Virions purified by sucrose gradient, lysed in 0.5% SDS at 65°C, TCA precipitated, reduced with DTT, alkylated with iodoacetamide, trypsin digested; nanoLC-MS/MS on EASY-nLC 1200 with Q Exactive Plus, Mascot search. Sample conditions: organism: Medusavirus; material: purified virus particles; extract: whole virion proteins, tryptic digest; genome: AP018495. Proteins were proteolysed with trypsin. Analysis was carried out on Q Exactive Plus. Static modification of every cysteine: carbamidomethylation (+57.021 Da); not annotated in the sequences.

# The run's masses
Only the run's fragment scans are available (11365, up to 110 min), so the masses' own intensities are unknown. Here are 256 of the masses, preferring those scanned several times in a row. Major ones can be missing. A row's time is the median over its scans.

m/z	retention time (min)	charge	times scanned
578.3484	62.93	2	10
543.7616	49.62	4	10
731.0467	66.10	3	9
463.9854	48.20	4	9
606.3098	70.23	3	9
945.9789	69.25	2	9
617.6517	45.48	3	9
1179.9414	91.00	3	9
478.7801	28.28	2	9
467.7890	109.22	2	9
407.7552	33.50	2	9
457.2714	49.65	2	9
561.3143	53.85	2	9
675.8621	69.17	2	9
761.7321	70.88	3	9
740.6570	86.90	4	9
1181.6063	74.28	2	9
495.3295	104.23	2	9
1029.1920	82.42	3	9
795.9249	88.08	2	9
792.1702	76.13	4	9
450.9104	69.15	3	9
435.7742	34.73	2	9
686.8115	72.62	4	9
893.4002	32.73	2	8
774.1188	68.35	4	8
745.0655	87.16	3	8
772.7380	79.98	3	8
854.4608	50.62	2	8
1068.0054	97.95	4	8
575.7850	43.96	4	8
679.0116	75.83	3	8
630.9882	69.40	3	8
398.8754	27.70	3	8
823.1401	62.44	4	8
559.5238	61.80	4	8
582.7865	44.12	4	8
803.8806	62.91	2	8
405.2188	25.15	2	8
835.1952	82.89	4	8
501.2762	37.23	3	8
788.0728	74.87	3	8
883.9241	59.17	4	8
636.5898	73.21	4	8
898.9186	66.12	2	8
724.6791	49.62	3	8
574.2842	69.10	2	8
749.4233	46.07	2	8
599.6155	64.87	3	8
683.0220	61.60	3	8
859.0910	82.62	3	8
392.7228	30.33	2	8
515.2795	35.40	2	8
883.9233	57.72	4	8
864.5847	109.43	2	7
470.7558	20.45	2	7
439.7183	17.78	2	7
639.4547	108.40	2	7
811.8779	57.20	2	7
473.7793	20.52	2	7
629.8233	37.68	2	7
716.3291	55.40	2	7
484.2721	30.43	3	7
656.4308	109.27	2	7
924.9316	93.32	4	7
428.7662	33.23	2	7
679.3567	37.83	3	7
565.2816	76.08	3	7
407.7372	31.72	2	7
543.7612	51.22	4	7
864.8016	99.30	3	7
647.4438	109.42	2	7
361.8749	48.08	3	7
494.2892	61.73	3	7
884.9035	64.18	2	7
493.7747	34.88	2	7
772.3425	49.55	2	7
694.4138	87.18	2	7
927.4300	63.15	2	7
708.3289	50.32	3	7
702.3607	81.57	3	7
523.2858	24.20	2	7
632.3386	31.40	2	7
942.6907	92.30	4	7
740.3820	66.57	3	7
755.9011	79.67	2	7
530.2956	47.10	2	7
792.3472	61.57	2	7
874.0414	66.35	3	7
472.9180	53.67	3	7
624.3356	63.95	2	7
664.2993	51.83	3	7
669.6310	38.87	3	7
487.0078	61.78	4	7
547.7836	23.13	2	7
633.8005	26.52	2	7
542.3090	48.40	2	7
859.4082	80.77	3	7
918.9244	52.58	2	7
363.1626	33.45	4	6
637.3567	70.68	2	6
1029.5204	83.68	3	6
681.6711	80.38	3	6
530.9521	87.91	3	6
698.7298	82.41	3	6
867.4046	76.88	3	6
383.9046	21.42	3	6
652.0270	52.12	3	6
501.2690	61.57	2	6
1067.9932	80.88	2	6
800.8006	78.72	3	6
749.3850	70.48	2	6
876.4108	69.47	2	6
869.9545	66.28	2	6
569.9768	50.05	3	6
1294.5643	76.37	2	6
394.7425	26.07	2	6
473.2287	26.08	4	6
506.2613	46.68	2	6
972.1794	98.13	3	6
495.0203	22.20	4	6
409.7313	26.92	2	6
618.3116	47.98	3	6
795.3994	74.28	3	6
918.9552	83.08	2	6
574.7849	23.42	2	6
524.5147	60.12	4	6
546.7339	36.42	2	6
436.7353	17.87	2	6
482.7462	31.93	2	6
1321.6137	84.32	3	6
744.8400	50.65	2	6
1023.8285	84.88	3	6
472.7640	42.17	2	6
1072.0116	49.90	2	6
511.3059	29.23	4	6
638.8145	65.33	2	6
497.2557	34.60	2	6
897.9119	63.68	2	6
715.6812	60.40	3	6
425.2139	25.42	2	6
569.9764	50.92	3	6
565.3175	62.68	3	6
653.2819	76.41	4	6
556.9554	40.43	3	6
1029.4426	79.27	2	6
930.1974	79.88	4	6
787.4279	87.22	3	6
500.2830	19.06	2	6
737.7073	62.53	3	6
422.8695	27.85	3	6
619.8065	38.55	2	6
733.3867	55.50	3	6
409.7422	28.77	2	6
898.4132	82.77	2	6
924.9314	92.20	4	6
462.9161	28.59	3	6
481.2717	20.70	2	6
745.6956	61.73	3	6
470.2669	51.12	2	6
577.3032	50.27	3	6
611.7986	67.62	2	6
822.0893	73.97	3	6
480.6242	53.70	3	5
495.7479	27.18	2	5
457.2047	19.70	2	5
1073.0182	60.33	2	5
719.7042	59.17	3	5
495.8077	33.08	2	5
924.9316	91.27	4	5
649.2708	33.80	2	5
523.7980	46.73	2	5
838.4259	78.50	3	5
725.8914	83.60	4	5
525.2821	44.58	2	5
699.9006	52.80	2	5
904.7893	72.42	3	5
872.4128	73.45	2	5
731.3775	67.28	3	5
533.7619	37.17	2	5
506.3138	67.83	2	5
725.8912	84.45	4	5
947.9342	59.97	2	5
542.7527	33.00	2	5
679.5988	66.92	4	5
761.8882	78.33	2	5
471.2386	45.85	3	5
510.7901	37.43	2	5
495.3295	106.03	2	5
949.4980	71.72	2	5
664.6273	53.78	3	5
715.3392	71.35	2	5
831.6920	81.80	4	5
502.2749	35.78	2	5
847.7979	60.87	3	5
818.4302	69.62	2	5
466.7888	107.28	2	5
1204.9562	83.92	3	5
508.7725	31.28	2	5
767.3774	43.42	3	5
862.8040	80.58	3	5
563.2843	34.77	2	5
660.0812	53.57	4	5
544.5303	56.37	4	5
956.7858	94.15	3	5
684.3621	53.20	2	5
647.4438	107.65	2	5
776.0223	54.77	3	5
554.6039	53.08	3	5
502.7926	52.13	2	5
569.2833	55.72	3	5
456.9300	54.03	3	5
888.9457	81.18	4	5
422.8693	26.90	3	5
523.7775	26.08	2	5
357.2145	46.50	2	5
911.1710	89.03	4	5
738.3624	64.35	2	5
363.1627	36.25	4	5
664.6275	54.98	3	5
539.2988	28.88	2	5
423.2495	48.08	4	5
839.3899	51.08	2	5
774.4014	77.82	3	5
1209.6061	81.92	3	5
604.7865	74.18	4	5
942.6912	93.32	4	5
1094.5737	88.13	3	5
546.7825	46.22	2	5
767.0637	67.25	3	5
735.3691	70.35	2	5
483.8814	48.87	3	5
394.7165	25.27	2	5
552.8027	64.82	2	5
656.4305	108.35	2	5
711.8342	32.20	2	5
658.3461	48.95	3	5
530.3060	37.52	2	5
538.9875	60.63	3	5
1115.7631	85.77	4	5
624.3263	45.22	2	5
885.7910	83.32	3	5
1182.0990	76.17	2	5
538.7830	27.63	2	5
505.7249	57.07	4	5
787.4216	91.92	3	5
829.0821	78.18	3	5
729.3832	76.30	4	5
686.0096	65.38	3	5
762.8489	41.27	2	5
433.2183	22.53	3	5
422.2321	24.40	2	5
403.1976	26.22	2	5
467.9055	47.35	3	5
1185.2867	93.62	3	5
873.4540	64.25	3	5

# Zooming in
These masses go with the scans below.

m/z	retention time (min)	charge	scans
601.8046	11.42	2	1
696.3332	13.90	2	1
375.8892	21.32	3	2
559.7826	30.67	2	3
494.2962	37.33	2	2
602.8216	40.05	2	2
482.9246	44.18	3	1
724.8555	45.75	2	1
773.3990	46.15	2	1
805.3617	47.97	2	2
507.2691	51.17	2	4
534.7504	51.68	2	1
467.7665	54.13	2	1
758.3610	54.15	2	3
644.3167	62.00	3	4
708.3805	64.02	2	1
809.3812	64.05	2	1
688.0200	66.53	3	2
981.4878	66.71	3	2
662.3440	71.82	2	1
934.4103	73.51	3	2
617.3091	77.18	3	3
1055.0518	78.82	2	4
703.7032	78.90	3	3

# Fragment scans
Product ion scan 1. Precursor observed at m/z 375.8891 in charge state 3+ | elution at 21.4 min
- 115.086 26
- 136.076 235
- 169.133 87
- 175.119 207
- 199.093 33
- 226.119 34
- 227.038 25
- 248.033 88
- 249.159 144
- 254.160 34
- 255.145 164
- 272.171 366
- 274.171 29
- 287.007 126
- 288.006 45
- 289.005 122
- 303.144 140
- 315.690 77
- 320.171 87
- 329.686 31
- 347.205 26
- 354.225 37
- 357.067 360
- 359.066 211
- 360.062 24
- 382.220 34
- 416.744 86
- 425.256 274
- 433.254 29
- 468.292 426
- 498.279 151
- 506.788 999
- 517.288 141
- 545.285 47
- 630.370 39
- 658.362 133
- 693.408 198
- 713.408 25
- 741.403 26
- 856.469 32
Peak assignments: {"175.119": "y1", "272.171": "y2", "468.292": "y4", "693.408": "y6", "347.205": "y6(2+)", "425.256": "y7(2+)", "506.788": "y8(2+)", "433.254": "b3", "658.362": "b5", "329.686": "b5(2+)", "254.160": "y2-H2O", "255.145": "y2-NH3", "416.744": "y7-NH3(2+)", "498.279": "y8-NH3(2+)", "249.159": "a2", "630.370": "a5", "226.119": "internal PQ", "320.171": "internal YR", "382.220": "internal RPQ", "545.285": "internal YRPQ", "136.076": "Imm-Y"}
ID: LYRPQPVPR - almost certain, 99%

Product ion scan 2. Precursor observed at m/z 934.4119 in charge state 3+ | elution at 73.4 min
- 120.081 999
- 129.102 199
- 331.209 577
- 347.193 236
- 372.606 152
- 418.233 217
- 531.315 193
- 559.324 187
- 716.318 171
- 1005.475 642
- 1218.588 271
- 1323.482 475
Peak assignments: {"347.193": "y3", "418.233": "y4", "531.315": "y5", "1005.475": "y9", "1218.588": "y12", "716.318": "b6", "1323.482": "b11", "129.102": "y1-H2O", "120.081": "Imm-F"}
ID: KEEDVDFDDDDLFGGVSEEELAAEK - highly likely, 90%

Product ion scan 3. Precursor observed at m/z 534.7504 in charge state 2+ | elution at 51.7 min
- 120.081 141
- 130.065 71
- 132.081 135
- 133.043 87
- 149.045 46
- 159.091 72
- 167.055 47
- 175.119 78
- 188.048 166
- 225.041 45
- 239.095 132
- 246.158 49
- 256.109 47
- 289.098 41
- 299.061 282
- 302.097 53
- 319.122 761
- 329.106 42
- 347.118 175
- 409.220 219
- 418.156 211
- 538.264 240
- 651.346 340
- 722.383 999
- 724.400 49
Peak assignments: {"175.119": "y1", "246.158": "y2", "409.220": "y3", "538.264": "y4", "651.346": "y5", "722.383": "y6", "347.118": "b2", "418.156": "b3", "329.106": "b2-H2O", "133.043": "a1", "319.122": "a2", "159.091": "Imm-W"}
ID: CWALEYAR - almost certain, 99%

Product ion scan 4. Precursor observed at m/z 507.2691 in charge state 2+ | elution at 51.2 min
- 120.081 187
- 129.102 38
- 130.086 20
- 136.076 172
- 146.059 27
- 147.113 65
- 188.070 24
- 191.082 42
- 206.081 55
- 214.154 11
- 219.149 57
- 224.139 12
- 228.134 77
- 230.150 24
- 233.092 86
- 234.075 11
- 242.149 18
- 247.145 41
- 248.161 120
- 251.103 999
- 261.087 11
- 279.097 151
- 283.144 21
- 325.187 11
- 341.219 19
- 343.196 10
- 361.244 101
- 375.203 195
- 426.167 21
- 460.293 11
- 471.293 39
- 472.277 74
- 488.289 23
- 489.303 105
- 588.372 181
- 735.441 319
Peak assignments: {"147.113": "y1", "248.161": "y2", "361.244": "y3", "489.303": "y4", "588.372": "y5", "735.441": "y6", "279.097": "b2", "426.167": "b3", "129.102": "y1-H2O", "130.086": "y1-NH3", "230.150": "y2-H2O", "471.293": "y4-H2O", "472.277": "y4-NH3", "261.087": "b2-H2O", "251.103": "a2", "214.154": "internal QI-CO", "219.149": "internal FV-CO", "228.134": "internal VQ", "242.149": "internal QI", "247.145": "internal FV", "325.187": "internal QIT-H2O", "341.219": "internal VQI", "343.196": "internal QIT", "375.203": "internal FVQ", "488.289": "internal FVQI", "120.081": "Imm-F", "136.076": "Imm-Y"}
ID: DYFVQITK - almost certain, 99%

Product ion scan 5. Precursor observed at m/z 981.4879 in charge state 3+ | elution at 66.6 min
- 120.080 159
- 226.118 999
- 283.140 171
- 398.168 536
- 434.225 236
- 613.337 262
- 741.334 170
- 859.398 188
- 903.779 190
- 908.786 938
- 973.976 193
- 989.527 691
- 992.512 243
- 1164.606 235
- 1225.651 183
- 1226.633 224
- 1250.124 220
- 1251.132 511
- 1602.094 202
Peak assignments: {"434.225": "y4", "989.527": "y10", "1225.651": "y12", "613.337": "y12(2+)", "1250.124": "y25(2+)", "908.786": "y27(3+)", "283.140": "internal PQG", "398.168": "internal PQGD", "120.080": "Imm-F"}
ID: FAPQGDGSTVVNTDSLQHVATNLGVSAEK - about even, 60%; else anything else - about even, 40%

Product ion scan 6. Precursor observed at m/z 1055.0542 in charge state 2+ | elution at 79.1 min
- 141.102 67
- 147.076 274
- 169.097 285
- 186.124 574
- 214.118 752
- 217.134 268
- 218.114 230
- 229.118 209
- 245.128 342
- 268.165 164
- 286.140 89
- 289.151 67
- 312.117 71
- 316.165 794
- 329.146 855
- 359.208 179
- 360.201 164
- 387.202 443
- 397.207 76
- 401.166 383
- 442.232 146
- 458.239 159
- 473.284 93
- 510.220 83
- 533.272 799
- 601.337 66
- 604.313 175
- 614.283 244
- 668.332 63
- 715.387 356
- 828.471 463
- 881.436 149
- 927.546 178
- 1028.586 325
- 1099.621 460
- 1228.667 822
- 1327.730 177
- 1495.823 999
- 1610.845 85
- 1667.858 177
Peak assignments: {"360.201": "y3", "473.284": "y4", "601.337": "y5", "715.387": "y6", "828.471": "y7", "927.546": "y8", "1028.586": "y9", "1099.621": "y10", "1228.667": "y11", "1327.730": "y12", "1495.823": "y14", "1610.845": "y15", "1667.858": "y16", "214.118": "b2", "329.146": "b3", "442.232": "b4", "614.283": "b6", "881.436": "b9", "312.117": "b3-NH3", "186.124": "a2", "141.102": "internal PA-CO", "169.097": "internal PA", "229.118": "internal DL", "268.165": "internal PAV", "286.140": "internal DLG", "397.207": "internal PAVE", "401.166": "internal DLGD"}
ID: NVDLGDPAVEATVINQLNAR - almost certain, 99%

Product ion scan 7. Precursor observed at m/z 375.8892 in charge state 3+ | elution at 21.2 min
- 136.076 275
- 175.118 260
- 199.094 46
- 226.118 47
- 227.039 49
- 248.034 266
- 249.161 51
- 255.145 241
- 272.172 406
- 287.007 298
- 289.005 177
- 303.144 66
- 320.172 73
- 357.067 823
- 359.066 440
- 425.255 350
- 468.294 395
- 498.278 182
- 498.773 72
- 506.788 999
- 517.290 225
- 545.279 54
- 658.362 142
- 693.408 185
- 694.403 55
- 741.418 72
Same precursor as scan 1 and at about the same time. Shared peaks include that scan's b5, y1, y2, y4, y6, y7(2+) and y8(2+).
Peak assignments: {"175.118": "y1", "272.172": "y2", "468.294": "y4", "693.408": "y6", "425.255": "y7(2+)", "506.788": "y8(2+)", "658.362": "b5", "255.145": "y2-NH3", "498.278": "y8-NH3(2+)", "249.161": "a2", "226.118": "internal PQ", "320.172": "internal YR", "136.076": "Imm-Y"}
ID: LYRPQPVPR - almost certain, 99%

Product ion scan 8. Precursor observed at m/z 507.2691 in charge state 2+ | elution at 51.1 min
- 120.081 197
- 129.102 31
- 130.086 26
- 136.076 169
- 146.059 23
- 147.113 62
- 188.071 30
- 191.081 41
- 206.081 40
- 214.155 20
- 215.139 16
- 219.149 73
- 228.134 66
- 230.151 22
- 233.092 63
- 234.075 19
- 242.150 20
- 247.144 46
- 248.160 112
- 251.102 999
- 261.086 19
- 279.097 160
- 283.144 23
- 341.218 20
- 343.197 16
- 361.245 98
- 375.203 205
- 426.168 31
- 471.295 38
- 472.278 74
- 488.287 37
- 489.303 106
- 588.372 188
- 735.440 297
The same precursor as scan 4 and at about the same time. The peaks in common include that scan's b2, b3, y1, y2, y3, y4, y5 and y6.
Peak assignments: {"147.113": "y1", "248.160": "y2", "361.245": "y3", "489.303": "y4", "588.372": "y5", "735.440": "y6", "279.097": "b2", "426.168": "b3", "129.102": "y1-H2O", "130.086": "y1-NH3", "230.151": "y2-H2O", "471.295": "y4-H2O", "472.278": "y4-NH3", "261.086": "b2-H2O", "251.102": "a2", "214.155": "internal QI-CO", "215.139": "internal IT", "219.149": "internal FV-CO", "228.134": "internal VQ", "242.150": "internal QI", "247.144": "internal FV", "341.218": "internal VQI", "343.197": "internal QIT", "375.203": "internal FVQ", "488.287": "internal FVQI", "120.081": "Imm-F", "136.076": "Imm-Y"}
ID: DYFVQITK - almost certain, 99%

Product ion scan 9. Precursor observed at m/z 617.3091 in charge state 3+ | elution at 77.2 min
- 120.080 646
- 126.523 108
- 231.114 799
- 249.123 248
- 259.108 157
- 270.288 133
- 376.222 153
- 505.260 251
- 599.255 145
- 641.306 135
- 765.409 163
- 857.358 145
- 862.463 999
Peak assignments: {"376.222": "y4", "505.260": "y5", "765.409": "y7", "862.463": "y8", "259.108": "b2-H2O", "857.358": "b7-H2O", "249.123": "a2", "120.080": "Imm-F"}
ID: EFADQFHLPFIEASAK - highly likely, 90%

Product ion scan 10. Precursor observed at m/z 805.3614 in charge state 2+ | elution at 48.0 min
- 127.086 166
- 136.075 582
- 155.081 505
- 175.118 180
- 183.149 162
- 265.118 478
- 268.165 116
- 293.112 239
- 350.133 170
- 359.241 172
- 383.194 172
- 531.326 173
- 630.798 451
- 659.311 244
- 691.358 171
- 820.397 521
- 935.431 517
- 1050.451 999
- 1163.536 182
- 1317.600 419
Peak assignments: {"175.118": "y1", "359.241": "y3", "531.326": "y5", "691.358": "y6", "820.397": "y7", "935.431": "y8", "1050.451": "y9", "1163.536": "y10", "630.798": "y11(2+)", "1317.600": "y12", "659.311": "y12(2+)", "293.112": "b2", "350.133": "b3", "265.118": "a2", "127.086": "internal GP-CO", "155.081": "internal GP", "268.165": "internal GPL", "383.194": "internal GPLD", "136.075": "Imm-Y"}
ID: YEGPLDDECATAIR - almost certain, 99%

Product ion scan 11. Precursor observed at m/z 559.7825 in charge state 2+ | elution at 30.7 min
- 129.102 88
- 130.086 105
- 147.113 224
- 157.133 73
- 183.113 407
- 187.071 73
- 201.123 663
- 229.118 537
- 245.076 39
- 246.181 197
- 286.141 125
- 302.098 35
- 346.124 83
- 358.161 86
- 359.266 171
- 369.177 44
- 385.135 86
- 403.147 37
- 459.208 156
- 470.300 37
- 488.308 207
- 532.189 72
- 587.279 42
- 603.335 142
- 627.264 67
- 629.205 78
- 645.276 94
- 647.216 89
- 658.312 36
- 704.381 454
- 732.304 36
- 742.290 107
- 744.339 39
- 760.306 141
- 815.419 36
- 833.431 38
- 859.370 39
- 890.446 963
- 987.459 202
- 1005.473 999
Peak assignments: {"147.113": "y1", "246.181": "y2", "359.266": "y3", "488.308": "y4", "603.335": "y5", "704.381": "y6", "833.431": "y7", "890.446": "y8", "1005.473": "y9", "229.118": "b2", "286.141": "b3", "760.306": "b7", "129.102": "y1-H2O", "130.086": "y1-NH3", "470.300": "y4-H2O", "815.419": "y7-H2O", "987.459": "y9-H2O", "742.290": "b7-H2O", "201.123": "a2", "732.304": "a7", "187.071": "internal GE", "245.076": "internal DE", "302.098": "internal DGE", "346.124": "internal ETD", "358.161": "internal DEL", "403.147": "internal DGET", "459.208": "internal TDEL"}
ID: IDGETDELVK - almost certain, 99%

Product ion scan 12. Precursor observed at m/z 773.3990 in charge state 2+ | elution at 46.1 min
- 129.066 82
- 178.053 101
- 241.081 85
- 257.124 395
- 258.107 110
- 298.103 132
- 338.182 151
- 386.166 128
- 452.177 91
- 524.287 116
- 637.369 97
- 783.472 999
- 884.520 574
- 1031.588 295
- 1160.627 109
Peak assignments: {"783.472": "y8", "884.520": "y9", "1031.588": "y10", "1160.627": "y11", "129.066": "b2", "257.124": "b3", "386.166": "b4", "258.107": "internal QE"}
ID: AGQEEFTPGQAAVLK - highly likely, 90%

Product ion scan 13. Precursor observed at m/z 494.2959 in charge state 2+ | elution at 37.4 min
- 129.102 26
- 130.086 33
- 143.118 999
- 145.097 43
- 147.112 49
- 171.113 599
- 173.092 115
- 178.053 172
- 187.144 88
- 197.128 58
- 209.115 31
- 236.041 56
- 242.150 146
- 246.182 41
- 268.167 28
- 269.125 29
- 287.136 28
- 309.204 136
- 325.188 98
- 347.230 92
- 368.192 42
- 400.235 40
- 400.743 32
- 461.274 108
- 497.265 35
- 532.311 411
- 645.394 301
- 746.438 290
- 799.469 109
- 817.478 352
Peak assignments: {"147.112": "y1", "246.182": "y2", "347.230": "y3", "461.274": "y4", "532.311": "y5", "645.394": "y6", "746.438": "y7", "817.478": "y8", "171.113": "b2", "242.150": "b3", "129.102": "y1-H2O", "130.086": "y1-NH3", "799.469": "y8-H2O", "400.235": "y8-H2O(2+)", "325.188": "b4-H2O", "143.118": "a2", "145.097": "internal AT-CO", "173.092": "internal AT", "269.125": "internal ANT-H2O", "287.136": "internal ANT"}
ID: GLATIANTVK - almost certain, 99%

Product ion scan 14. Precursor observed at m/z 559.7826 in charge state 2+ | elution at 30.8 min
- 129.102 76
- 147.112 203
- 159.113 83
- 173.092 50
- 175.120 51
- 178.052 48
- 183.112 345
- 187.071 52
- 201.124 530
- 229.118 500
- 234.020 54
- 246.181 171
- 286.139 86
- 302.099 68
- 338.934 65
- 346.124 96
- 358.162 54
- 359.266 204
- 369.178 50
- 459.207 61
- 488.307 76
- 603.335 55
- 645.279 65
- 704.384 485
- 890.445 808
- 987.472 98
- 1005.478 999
Same precursor as scan 11 and at about the same time. The peaks in common include scan 11's y1, y2, y3, y4, y5, y6, y8 and y9.
Peak assignments: {"147.112": "y1", "246.181": "y2", "359.266": "y3", "488.307": "y4", "603.335": "y5", "704.384": "y6", "890.445": "y8", "1005.478": "y9", "229.118": "b2", "286.139": "b3", "129.102": "y1-H2O", "987.472": "y9-H2O", "201.124": "a2", "187.071": "internal GE", "302.099": "internal DGE", "346.124": "internal ETD", "358.162": "internal DEL", "459.207": "internal TDEL"}
ID: IDGETDELVK - almost certain, 99%

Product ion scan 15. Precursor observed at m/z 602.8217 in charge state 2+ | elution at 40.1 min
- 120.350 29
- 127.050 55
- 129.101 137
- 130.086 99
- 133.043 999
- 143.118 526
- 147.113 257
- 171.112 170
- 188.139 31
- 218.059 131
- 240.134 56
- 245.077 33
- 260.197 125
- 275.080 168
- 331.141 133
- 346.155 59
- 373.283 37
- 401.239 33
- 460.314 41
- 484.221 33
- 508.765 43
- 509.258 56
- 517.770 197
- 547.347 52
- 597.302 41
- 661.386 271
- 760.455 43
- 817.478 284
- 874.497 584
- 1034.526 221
Peak assignments: {"147.113": "y1", "260.197": "y2", "373.283": "y3", "460.314": "y4", "547.347": "y5", "661.386": "y6", "760.455": "y7", "817.478": "y8", "874.497": "y9", "1034.526": "y10", "517.770": "y10(2+)", "171.112": "b2", "331.141": "b3", "129.101": "y1-H2O", "130.086": "y1-NH3", "508.765": "y10-H2O(2+)", "509.258": "y10-NH3(2+)", "143.118": "a2", "218.059": "internal CG", "275.080": "internal CGG", "401.239": "internal SSII", "133.043": "Imm-C(cam)"}
ID: GLCGGVNSSIIK - almost certain, 99%

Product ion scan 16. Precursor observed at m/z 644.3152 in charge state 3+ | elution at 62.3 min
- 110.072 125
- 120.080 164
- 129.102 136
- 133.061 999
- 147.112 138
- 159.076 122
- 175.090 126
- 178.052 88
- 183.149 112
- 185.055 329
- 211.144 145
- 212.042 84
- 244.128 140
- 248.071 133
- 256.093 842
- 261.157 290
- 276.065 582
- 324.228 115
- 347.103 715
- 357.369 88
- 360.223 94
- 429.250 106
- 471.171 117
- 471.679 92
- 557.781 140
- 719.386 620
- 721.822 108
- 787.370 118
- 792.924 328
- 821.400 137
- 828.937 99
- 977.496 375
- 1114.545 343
Peak assignments: {"147.112": "y1", "261.157": "y2", "360.223": "y3", "821.400": "y8", "977.496": "y10", "1114.545": "y11", "557.781": "y11(2+)", "719.386": "y14(2+)", "792.924": "y15(2+)", "276.065": "b2", "347.103": "b3", "129.102": "y1-H2O", "244.128": "y2-NH3", "248.071": "a2", "159.076": "internal AS", "183.149": "internal PL-CO", "211.144": "internal PL", "324.228": "internal PLL", "429.250": "internal AFPL", "110.072": "Imm-H", "120.080": "Imm-F"}
ID: DCAFPLLHGVTASSDVNK - almost certain, 99%

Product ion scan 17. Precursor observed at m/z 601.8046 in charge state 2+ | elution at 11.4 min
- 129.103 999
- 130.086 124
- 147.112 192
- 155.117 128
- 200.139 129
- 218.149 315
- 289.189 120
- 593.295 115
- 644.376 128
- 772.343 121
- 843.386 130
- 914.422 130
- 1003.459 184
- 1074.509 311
Peak assignments: {"147.112": "y1", "218.149": "y2", "289.189": "y3", "644.376": "y8", "1003.459": "y11", "1074.509": "y12", "200.139": "b2", "772.343": "b8", "843.386": "b9", "914.422": "b10", "129.103": "y1-H2O", "130.086": "y1-NH3", "593.295": "precursor-NH3(2+)"}
ID: KADDEAAAAAAAK - almost certain, 99%

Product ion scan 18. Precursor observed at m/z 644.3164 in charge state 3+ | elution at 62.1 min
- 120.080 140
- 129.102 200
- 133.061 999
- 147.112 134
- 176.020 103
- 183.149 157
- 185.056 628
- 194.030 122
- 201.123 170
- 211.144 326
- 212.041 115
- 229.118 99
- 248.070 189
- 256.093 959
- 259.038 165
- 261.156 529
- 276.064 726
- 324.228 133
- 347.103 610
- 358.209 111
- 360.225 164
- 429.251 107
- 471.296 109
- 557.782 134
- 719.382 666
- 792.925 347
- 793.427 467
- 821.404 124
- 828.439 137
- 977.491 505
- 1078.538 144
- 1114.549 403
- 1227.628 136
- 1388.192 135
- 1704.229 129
Same precursor as scan 16 and at about the same time. Shared peaks include scan 16's y2, y3, y8, y10, y11, y11(2+), y14(2+) and y15(2+).
Peak assignments: {"147.112": "y1", "261.156": "y2", "360.225": "y3", "821.404": "y8", "977.491": "y10", "1114.549": "y11", "557.782": "y11(2+)", "1227.628": "y12", "719.382": "y14(2+)", "792.925": "y15(2+)", "828.439": "y16(2+)", "276.064": "b2", "347.103": "b3", "129.102": "y1-H2O", "248.070": "a2", "183.149": "internal PL-CO", "201.123": "internal VT", "211.144": "internal PL", "324.228": "internal PLL", "429.251": "internal AFPL", "471.296": "internal FPLL", "120.080": "Imm-F", "793.427": "y15(2+) M+1"}
ID: DCAFPLLHGVTASSDVNK - almost certain, 99%

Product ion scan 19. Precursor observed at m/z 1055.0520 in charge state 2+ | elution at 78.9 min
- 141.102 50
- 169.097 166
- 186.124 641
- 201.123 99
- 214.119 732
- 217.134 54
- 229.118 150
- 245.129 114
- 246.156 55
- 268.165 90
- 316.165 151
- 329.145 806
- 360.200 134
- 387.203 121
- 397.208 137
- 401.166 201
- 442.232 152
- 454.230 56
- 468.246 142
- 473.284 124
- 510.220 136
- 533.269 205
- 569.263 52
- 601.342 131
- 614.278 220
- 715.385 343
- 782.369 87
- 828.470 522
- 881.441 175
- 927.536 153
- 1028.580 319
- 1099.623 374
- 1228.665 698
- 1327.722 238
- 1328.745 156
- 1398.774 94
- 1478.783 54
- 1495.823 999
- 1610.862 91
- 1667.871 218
The same precursor as scan 6 and at about the same time. Recurring here: that scan's y8, y9, y10, y11, y12, y14, y15 and y16.
Peak assignments: {"246.156": "y2", "360.200": "y3", "473.284": "y4", "601.342": "y5", "715.385": "y6", "828.470": "y7", "927.536": "y8", "1028.580": "y9", "1099.623": "y10", "1228.665": "y11", "1327.722": "y12", "1398.774": "y13", "1495.823": "y14", "1610.862": "y15", "1667.871": "y16", "214.119": "b2", "329.145": "b3", "442.232": "b4", "614.278": "b6", "782.369": "b8", "881.441": "b9", "1478.783": "y14-NH3", "186.124": "a2", "141.102": "internal PA-CO", "169.097": "internal PA", "201.123": "internal TV", "229.118": "internal DL", "268.165": "internal PAV", "397.208": "internal PAVE", "401.166": "internal DLGD", "468.246": "internal PAVEA"}
ID: NVDLGDPAVEATVINQLNAR - almost certain, 99%

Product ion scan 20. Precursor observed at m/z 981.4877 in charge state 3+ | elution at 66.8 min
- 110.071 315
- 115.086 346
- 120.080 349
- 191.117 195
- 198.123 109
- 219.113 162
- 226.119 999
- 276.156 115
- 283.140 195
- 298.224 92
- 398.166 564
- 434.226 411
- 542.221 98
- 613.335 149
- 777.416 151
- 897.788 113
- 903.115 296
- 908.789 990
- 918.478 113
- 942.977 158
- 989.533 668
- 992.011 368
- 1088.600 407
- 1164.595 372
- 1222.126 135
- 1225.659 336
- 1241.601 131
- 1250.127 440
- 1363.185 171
Peak assignments: {"276.156": "y2", "434.226": "y4", "918.478": "y9", "989.533": "y10", "1088.600": "y11", "1225.659": "y12", "613.335": "y12(2+)", "777.416": "y15(2+)", "992.011": "y19(2+)", "1250.127": "y25(2+)", "908.789": "y27(3+)", "219.113": "b2", "1241.601": "y25-NH3(2+)", "191.117": "a2", "198.123": "internal PQ-CO", "226.119": "internal PQ", "283.140": "internal PQG", "398.166": "internal PQGD", "542.221": "internal PQGDGS", "110.071": "Imm-H", "120.080": "Imm-F"}
ID: FAPQGDGSTVVNTDSLQHVATNLGVSAEK - highly likely, 90%

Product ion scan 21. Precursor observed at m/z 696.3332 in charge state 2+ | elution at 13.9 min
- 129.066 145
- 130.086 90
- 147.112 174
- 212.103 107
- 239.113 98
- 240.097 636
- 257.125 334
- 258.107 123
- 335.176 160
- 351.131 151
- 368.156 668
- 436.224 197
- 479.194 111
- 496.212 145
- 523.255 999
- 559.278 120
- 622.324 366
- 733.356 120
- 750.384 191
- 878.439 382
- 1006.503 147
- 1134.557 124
Peak assignments: {"147.112": "y1", "335.176": "y3", "436.224": "y4", "523.255": "y5", "622.324": "y6", "750.384": "y7", "878.439": "y8", "1006.503": "y9", "1134.557": "y10", "258.107": "b2", "130.086": "y1-NH3", "733.356": "y7-NH3", "559.278": "y10-NH3(2+)", "240.097": "b2-H2O", "368.156": "b3-H2O", "496.212": "b4-H2O", "257.125": "internal QQ"}
ID: EQQQQQVSTGMK - almost certain, 99%

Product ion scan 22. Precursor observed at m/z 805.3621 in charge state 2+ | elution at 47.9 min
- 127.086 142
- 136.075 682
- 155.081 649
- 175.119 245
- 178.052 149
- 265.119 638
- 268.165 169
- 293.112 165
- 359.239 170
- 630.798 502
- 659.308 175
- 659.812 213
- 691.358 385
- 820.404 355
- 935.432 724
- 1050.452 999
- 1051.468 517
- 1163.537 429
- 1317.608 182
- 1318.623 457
The same precursor as scan 10 and at about the same time. The peaks in common include scan 10's y6, y7, y8, y9, y10, y11(2+), y12 and y12(2+).
Peak assignments: {"175.119": "y1", "359.239": "y3", "691.358": "y6", "820.404": "y7", "935.432": "y8", "1050.452": "y9", "1163.537": "y10", "630.798": "y11(2+)", "1317.608": "y12", "659.308": "y12(2+)", "293.112": "b2", "265.119": "a2", "127.086": "internal GP-CO", "155.081": "internal GP", "268.165": "internal GPL", "136.075": "Imm-Y", "659.812": "y12(2+) M+1"}
ID: YEGPLDDECATAIR - almost certain, 99%

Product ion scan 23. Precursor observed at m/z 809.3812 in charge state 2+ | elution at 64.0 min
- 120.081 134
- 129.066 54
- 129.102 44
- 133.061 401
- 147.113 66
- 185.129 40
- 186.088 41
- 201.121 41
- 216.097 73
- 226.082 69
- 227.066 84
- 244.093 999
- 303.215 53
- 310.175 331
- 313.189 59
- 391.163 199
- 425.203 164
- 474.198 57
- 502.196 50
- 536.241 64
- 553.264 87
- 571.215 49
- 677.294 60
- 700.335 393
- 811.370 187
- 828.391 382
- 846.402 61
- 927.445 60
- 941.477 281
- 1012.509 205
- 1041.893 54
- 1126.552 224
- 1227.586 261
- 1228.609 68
Peak assignments: {"147.113": "y1", "310.175": "y2", "425.203": "y3", "553.264": "y4", "700.335": "y5", "828.391": "y6", "941.477": "y7", "1012.509": "y8", "1126.552": "y9", "1227.586": "y10", "244.093": "b2", "391.163": "b3", "677.294": "b6", "129.102": "y1-H2O", "536.241": "y4-NH3", "811.370": "y6-NH3", "226.082": "b2-H2O", "227.066": "b2-NH3", "474.198": "b4-H2O", "216.097": "a2", "185.129": "internal AI", "186.088": "internal NA", "313.189": "internal AIQ", "120.081": "Imm-F"}
ID: DQFTNAIQFQDYK - almost certain, 99%

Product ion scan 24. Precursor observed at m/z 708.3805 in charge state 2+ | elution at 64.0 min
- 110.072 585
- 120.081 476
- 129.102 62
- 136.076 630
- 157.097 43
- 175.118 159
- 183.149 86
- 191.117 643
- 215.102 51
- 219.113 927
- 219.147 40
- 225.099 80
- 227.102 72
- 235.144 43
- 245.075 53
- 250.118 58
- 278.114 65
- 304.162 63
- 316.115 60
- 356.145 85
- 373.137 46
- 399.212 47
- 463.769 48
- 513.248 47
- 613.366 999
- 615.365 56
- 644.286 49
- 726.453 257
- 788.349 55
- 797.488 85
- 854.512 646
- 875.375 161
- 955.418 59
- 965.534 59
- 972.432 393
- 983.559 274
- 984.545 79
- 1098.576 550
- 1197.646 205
Peak assignments: {"175.118": "y1", "304.162": "y2", "613.366": "y5", "726.453": "y6", "797.488": "y7", "854.512": "y8", "983.559": "y9", "1098.576": "y10", "1197.646": "y11", "219.113": "b2", "965.534": "y9-H2O", "191.117": "a2", "215.102": "internal VD", "245.075": "internal DE", "373.137": "internal DEGA", "120.081": "Imm-F"}
ID: AFVDEGAIPLVER - almost certain, 99%

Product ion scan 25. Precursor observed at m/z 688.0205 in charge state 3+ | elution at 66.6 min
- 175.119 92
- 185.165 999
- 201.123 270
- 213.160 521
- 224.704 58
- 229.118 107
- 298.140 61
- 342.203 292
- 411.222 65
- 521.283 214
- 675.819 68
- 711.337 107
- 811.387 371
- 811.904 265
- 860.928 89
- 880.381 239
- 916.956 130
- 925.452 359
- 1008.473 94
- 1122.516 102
Peak assignments: {"175.119": "y1", "521.283": "y4", "880.381": "y7", "1008.473": "y8", "1122.516": "y9", "675.819": "y11(2+)", "711.337": "y12(2+)", "811.387": "y14(2+)", "860.928": "y15(2+)", "925.452": "y16(2+)", "213.160": "b2", "342.203": "b3", "185.165": "a2", "201.123": "internal SL", "229.118": "internal VE"}
ID: IVEVSLADLNKDEDQAFR - almost certain, 99%

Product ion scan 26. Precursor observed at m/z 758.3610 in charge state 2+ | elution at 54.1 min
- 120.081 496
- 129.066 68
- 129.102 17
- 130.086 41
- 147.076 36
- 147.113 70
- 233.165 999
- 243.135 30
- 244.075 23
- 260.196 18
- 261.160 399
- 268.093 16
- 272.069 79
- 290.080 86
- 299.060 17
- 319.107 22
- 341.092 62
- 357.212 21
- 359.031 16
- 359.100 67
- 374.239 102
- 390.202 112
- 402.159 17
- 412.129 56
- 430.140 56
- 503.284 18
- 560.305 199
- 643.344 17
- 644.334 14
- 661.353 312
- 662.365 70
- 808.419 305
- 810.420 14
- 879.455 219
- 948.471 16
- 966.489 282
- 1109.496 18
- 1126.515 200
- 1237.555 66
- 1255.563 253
Peak assignments: {"147.113": "y1", "260.196": "y2", "374.239": "y3", "503.284": "y4", "560.305": "y5", "661.353": "y6", "808.419": "y7", "879.455": "y8", "966.489": "y9", "1126.515": "y10", "1255.563": "y11", "261.160": "b2", "390.202": "b3", "129.102": "y1-H2O", "130.086": "y1-NH3", "357.212": "y3-NH3", "643.344": "y6-H2O", "948.471": "y9-H2O", "1109.496": "y10-NH3", "1237.555": "y11-H2O", "233.165": "a2", "243.135": "internal IE", "272.069": "internal EC-H2O", "290.080": "internal EC", "319.107": "internal CSA", "402.159": "internal TGEN", "120.081": "Imm-F"}
ID: FIECSAFTGENLK - almost certain, 99%

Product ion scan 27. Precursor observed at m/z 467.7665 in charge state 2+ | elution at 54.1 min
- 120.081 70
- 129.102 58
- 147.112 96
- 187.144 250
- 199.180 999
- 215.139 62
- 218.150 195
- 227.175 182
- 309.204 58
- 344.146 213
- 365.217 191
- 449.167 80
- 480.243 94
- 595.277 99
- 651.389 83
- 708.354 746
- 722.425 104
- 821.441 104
Peak assignments: {"147.112": "y1", "218.150": "y2", "365.217": "y3", "480.243": "y4", "595.277": "y5", "708.354": "y6", "821.441": "y7", "227.175": "b2", "129.102": "y1-H2O", "199.180": "a2", "344.146": "internal LDD", "449.167": "internal DDFA", "120.081": "Imm-F"}
ID: IILDDFAK - almost certain, 99%

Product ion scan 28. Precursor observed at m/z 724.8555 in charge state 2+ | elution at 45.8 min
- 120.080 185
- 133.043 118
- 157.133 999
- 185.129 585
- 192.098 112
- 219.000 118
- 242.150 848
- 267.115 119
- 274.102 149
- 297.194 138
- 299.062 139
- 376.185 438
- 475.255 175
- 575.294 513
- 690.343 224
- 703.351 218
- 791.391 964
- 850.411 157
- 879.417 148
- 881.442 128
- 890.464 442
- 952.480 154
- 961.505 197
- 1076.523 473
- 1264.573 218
Peak assignments: {"376.185": "y3", "475.255": "y4", "690.343": "y6", "791.391": "y7", "890.464": "y8", "961.505": "y9", "1076.523": "y10", "1264.573": "y12", "185.129": "b2", "242.150": "b3", "157.133": "a2"}
ID: ALGMDAVTSQVNDK - almost certain, 99%

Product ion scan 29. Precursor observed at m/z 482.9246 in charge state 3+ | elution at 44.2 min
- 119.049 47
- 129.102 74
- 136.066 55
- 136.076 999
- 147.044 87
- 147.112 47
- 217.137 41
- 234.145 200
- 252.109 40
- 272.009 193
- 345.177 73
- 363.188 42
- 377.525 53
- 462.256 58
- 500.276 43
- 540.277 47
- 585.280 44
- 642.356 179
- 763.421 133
Peak assignments: {"147.112": "y1", "234.145": "y2", "363.188": "y3", "462.256": "y4", "763.421": "y7", "500.276": "y9(2+)", "642.356": "y12(2+)", "585.280": "b5", "129.102": "y1-H2O", "345.177": "y3-H2O", "252.109": "internal NH", "136.076": "Imm-Y"}
ID: YGLNHVTSLVESK - almost certain, 99%

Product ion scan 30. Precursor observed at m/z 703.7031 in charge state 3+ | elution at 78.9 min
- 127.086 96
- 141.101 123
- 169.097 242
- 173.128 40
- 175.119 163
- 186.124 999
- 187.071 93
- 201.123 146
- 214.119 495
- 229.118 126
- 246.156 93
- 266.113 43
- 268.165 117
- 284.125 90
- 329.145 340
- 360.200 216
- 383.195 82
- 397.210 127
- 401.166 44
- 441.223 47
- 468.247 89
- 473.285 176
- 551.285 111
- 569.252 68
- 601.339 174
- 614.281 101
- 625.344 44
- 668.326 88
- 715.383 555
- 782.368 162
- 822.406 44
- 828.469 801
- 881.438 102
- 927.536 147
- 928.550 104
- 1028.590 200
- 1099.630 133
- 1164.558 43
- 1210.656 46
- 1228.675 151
Same neutral mass as scan 19, in a different charge state and at about the same time. The peaks in common include scan 19's y4, y5, y6, y7, y8, y9, y10 and y11.
Peak assignments: {"175.119": "y1", "246.156": "y2", "360.200": "y3", "473.285": "y4", "601.339": "y5", "715.383": "y6", "828.469": "y7", "927.536": "y8", "1028.590": "y9", "1099.630": "y10", "1228.675": "y11", "214.119": "b2", "329.145": "b3", "614.281": "b6", "782.368": "b8", "881.438": "b9", "1210.656": "y11-H2O", "1164.558": "b12-H2O", "186.124": "a2", "141.101": "internal PA-CO", "169.097": "internal PA", "173.128": "internal TV-CO", "201.123": "internal TV", "229.118": "internal DL", "268.165": "internal PAV", "284.125": "internal DPA", "383.195": "internal LGDP", "397.210": "internal PAVE", "401.166": "internal DLGD", "468.247": "internal PAVEA"}
ID: NVDLGDPAVEATVINQLNAR - almost certain, 99%

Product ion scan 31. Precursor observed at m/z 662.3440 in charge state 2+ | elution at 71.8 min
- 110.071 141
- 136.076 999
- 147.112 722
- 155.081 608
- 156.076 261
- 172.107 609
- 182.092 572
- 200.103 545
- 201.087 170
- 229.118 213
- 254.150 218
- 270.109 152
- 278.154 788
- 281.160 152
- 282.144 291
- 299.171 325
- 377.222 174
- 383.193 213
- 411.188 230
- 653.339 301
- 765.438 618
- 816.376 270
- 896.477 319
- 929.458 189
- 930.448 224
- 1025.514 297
Peak assignments: {"147.112": "y1", "278.154": "y2", "377.222": "y3", "765.438": "y6", "896.477": "y7", "1025.514": "y8", "200.103": "b2", "299.171": "b3", "182.092": "b2-H2O", "281.160": "b3-H2O", "282.144": "b3-NH3", "411.188": "b4-NH3", "816.376": "b7-H2O", "929.458": "b8-H2O", "930.448": "b8-NH3", "172.107": "a2", "653.339": "precursor-H2O(2+)", "229.118": "internal VE"}
ID: QAVEMFQLVMK - almost certain, 99%

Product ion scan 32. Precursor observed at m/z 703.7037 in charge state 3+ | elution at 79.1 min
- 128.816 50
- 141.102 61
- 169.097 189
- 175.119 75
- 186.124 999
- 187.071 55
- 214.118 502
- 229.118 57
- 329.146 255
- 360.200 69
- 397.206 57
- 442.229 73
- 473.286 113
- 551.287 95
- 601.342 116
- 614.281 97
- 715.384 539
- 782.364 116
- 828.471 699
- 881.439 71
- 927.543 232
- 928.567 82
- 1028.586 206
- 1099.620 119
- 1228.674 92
Same neutral mass as scan 19, at another charge and at about the same time. Recurring here: that scan's y4, y5, y6, y7, y8, y9, y10 and y11.
Peak assignments: {"175.119": "y1", "360.200": "y3", "473.286": "y4", "601.342": "y5", "715.384": "y6", "828.471": "y7", "927.543": "y8", "1028.586": "y9", "1099.620": "y10", "1228.674": "y11", "214.118": "b2", "329.146": "b3", "442.229": "b4", "614.281": "b6", "782.364": "b8", "881.439": "b9", "186.124": "a2", "141.102": "internal PA-CO", "169.097": "internal PA", "229.118": "internal DL", "397.206": "internal PAVE"}
ID: NVDLGDPAVEATVINQLNAR - almost certain, 99%

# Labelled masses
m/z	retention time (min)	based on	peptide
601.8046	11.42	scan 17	KADDEAAAAAAAK
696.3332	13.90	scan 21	EQQQQQVSTGMK
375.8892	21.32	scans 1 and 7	LYRPQPVPR
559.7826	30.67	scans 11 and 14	IDGETDELVK
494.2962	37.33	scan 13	GLATIANTVK
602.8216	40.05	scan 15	GLCGGVNSSIIK
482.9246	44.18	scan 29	YGLNHVTSLVESK
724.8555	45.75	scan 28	ALGMDAVTSQVNDK
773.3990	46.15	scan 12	AGQEEFTPGQAAVLK
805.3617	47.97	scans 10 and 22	YEGPLDDECATAIR
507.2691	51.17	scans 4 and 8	DYFVQITK
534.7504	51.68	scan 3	CWALEYAR
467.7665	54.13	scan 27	IILDDFAK
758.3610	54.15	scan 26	FIECSAFTGENLK
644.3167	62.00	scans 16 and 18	DCAFPLLHGVTASSDVNK
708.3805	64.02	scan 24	AFVDEGAIPLVER
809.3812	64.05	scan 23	DQFTNAIQFQDYK
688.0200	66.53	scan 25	IVEVSLADLNKDEDQAFR
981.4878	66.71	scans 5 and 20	FAPQGDGSTVVNTDSLQHVATNLGVSAEK
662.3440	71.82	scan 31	QAVEMFQLVMK
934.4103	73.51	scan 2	KEEDVDFDDDDLFGGVSEEELAAEK
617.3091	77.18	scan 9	EFADQFHLPFIEASAK
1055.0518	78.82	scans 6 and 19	NVDLGDPAVEATVINQLNAR
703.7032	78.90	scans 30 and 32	NVDLGDPAVEATVINQLNAR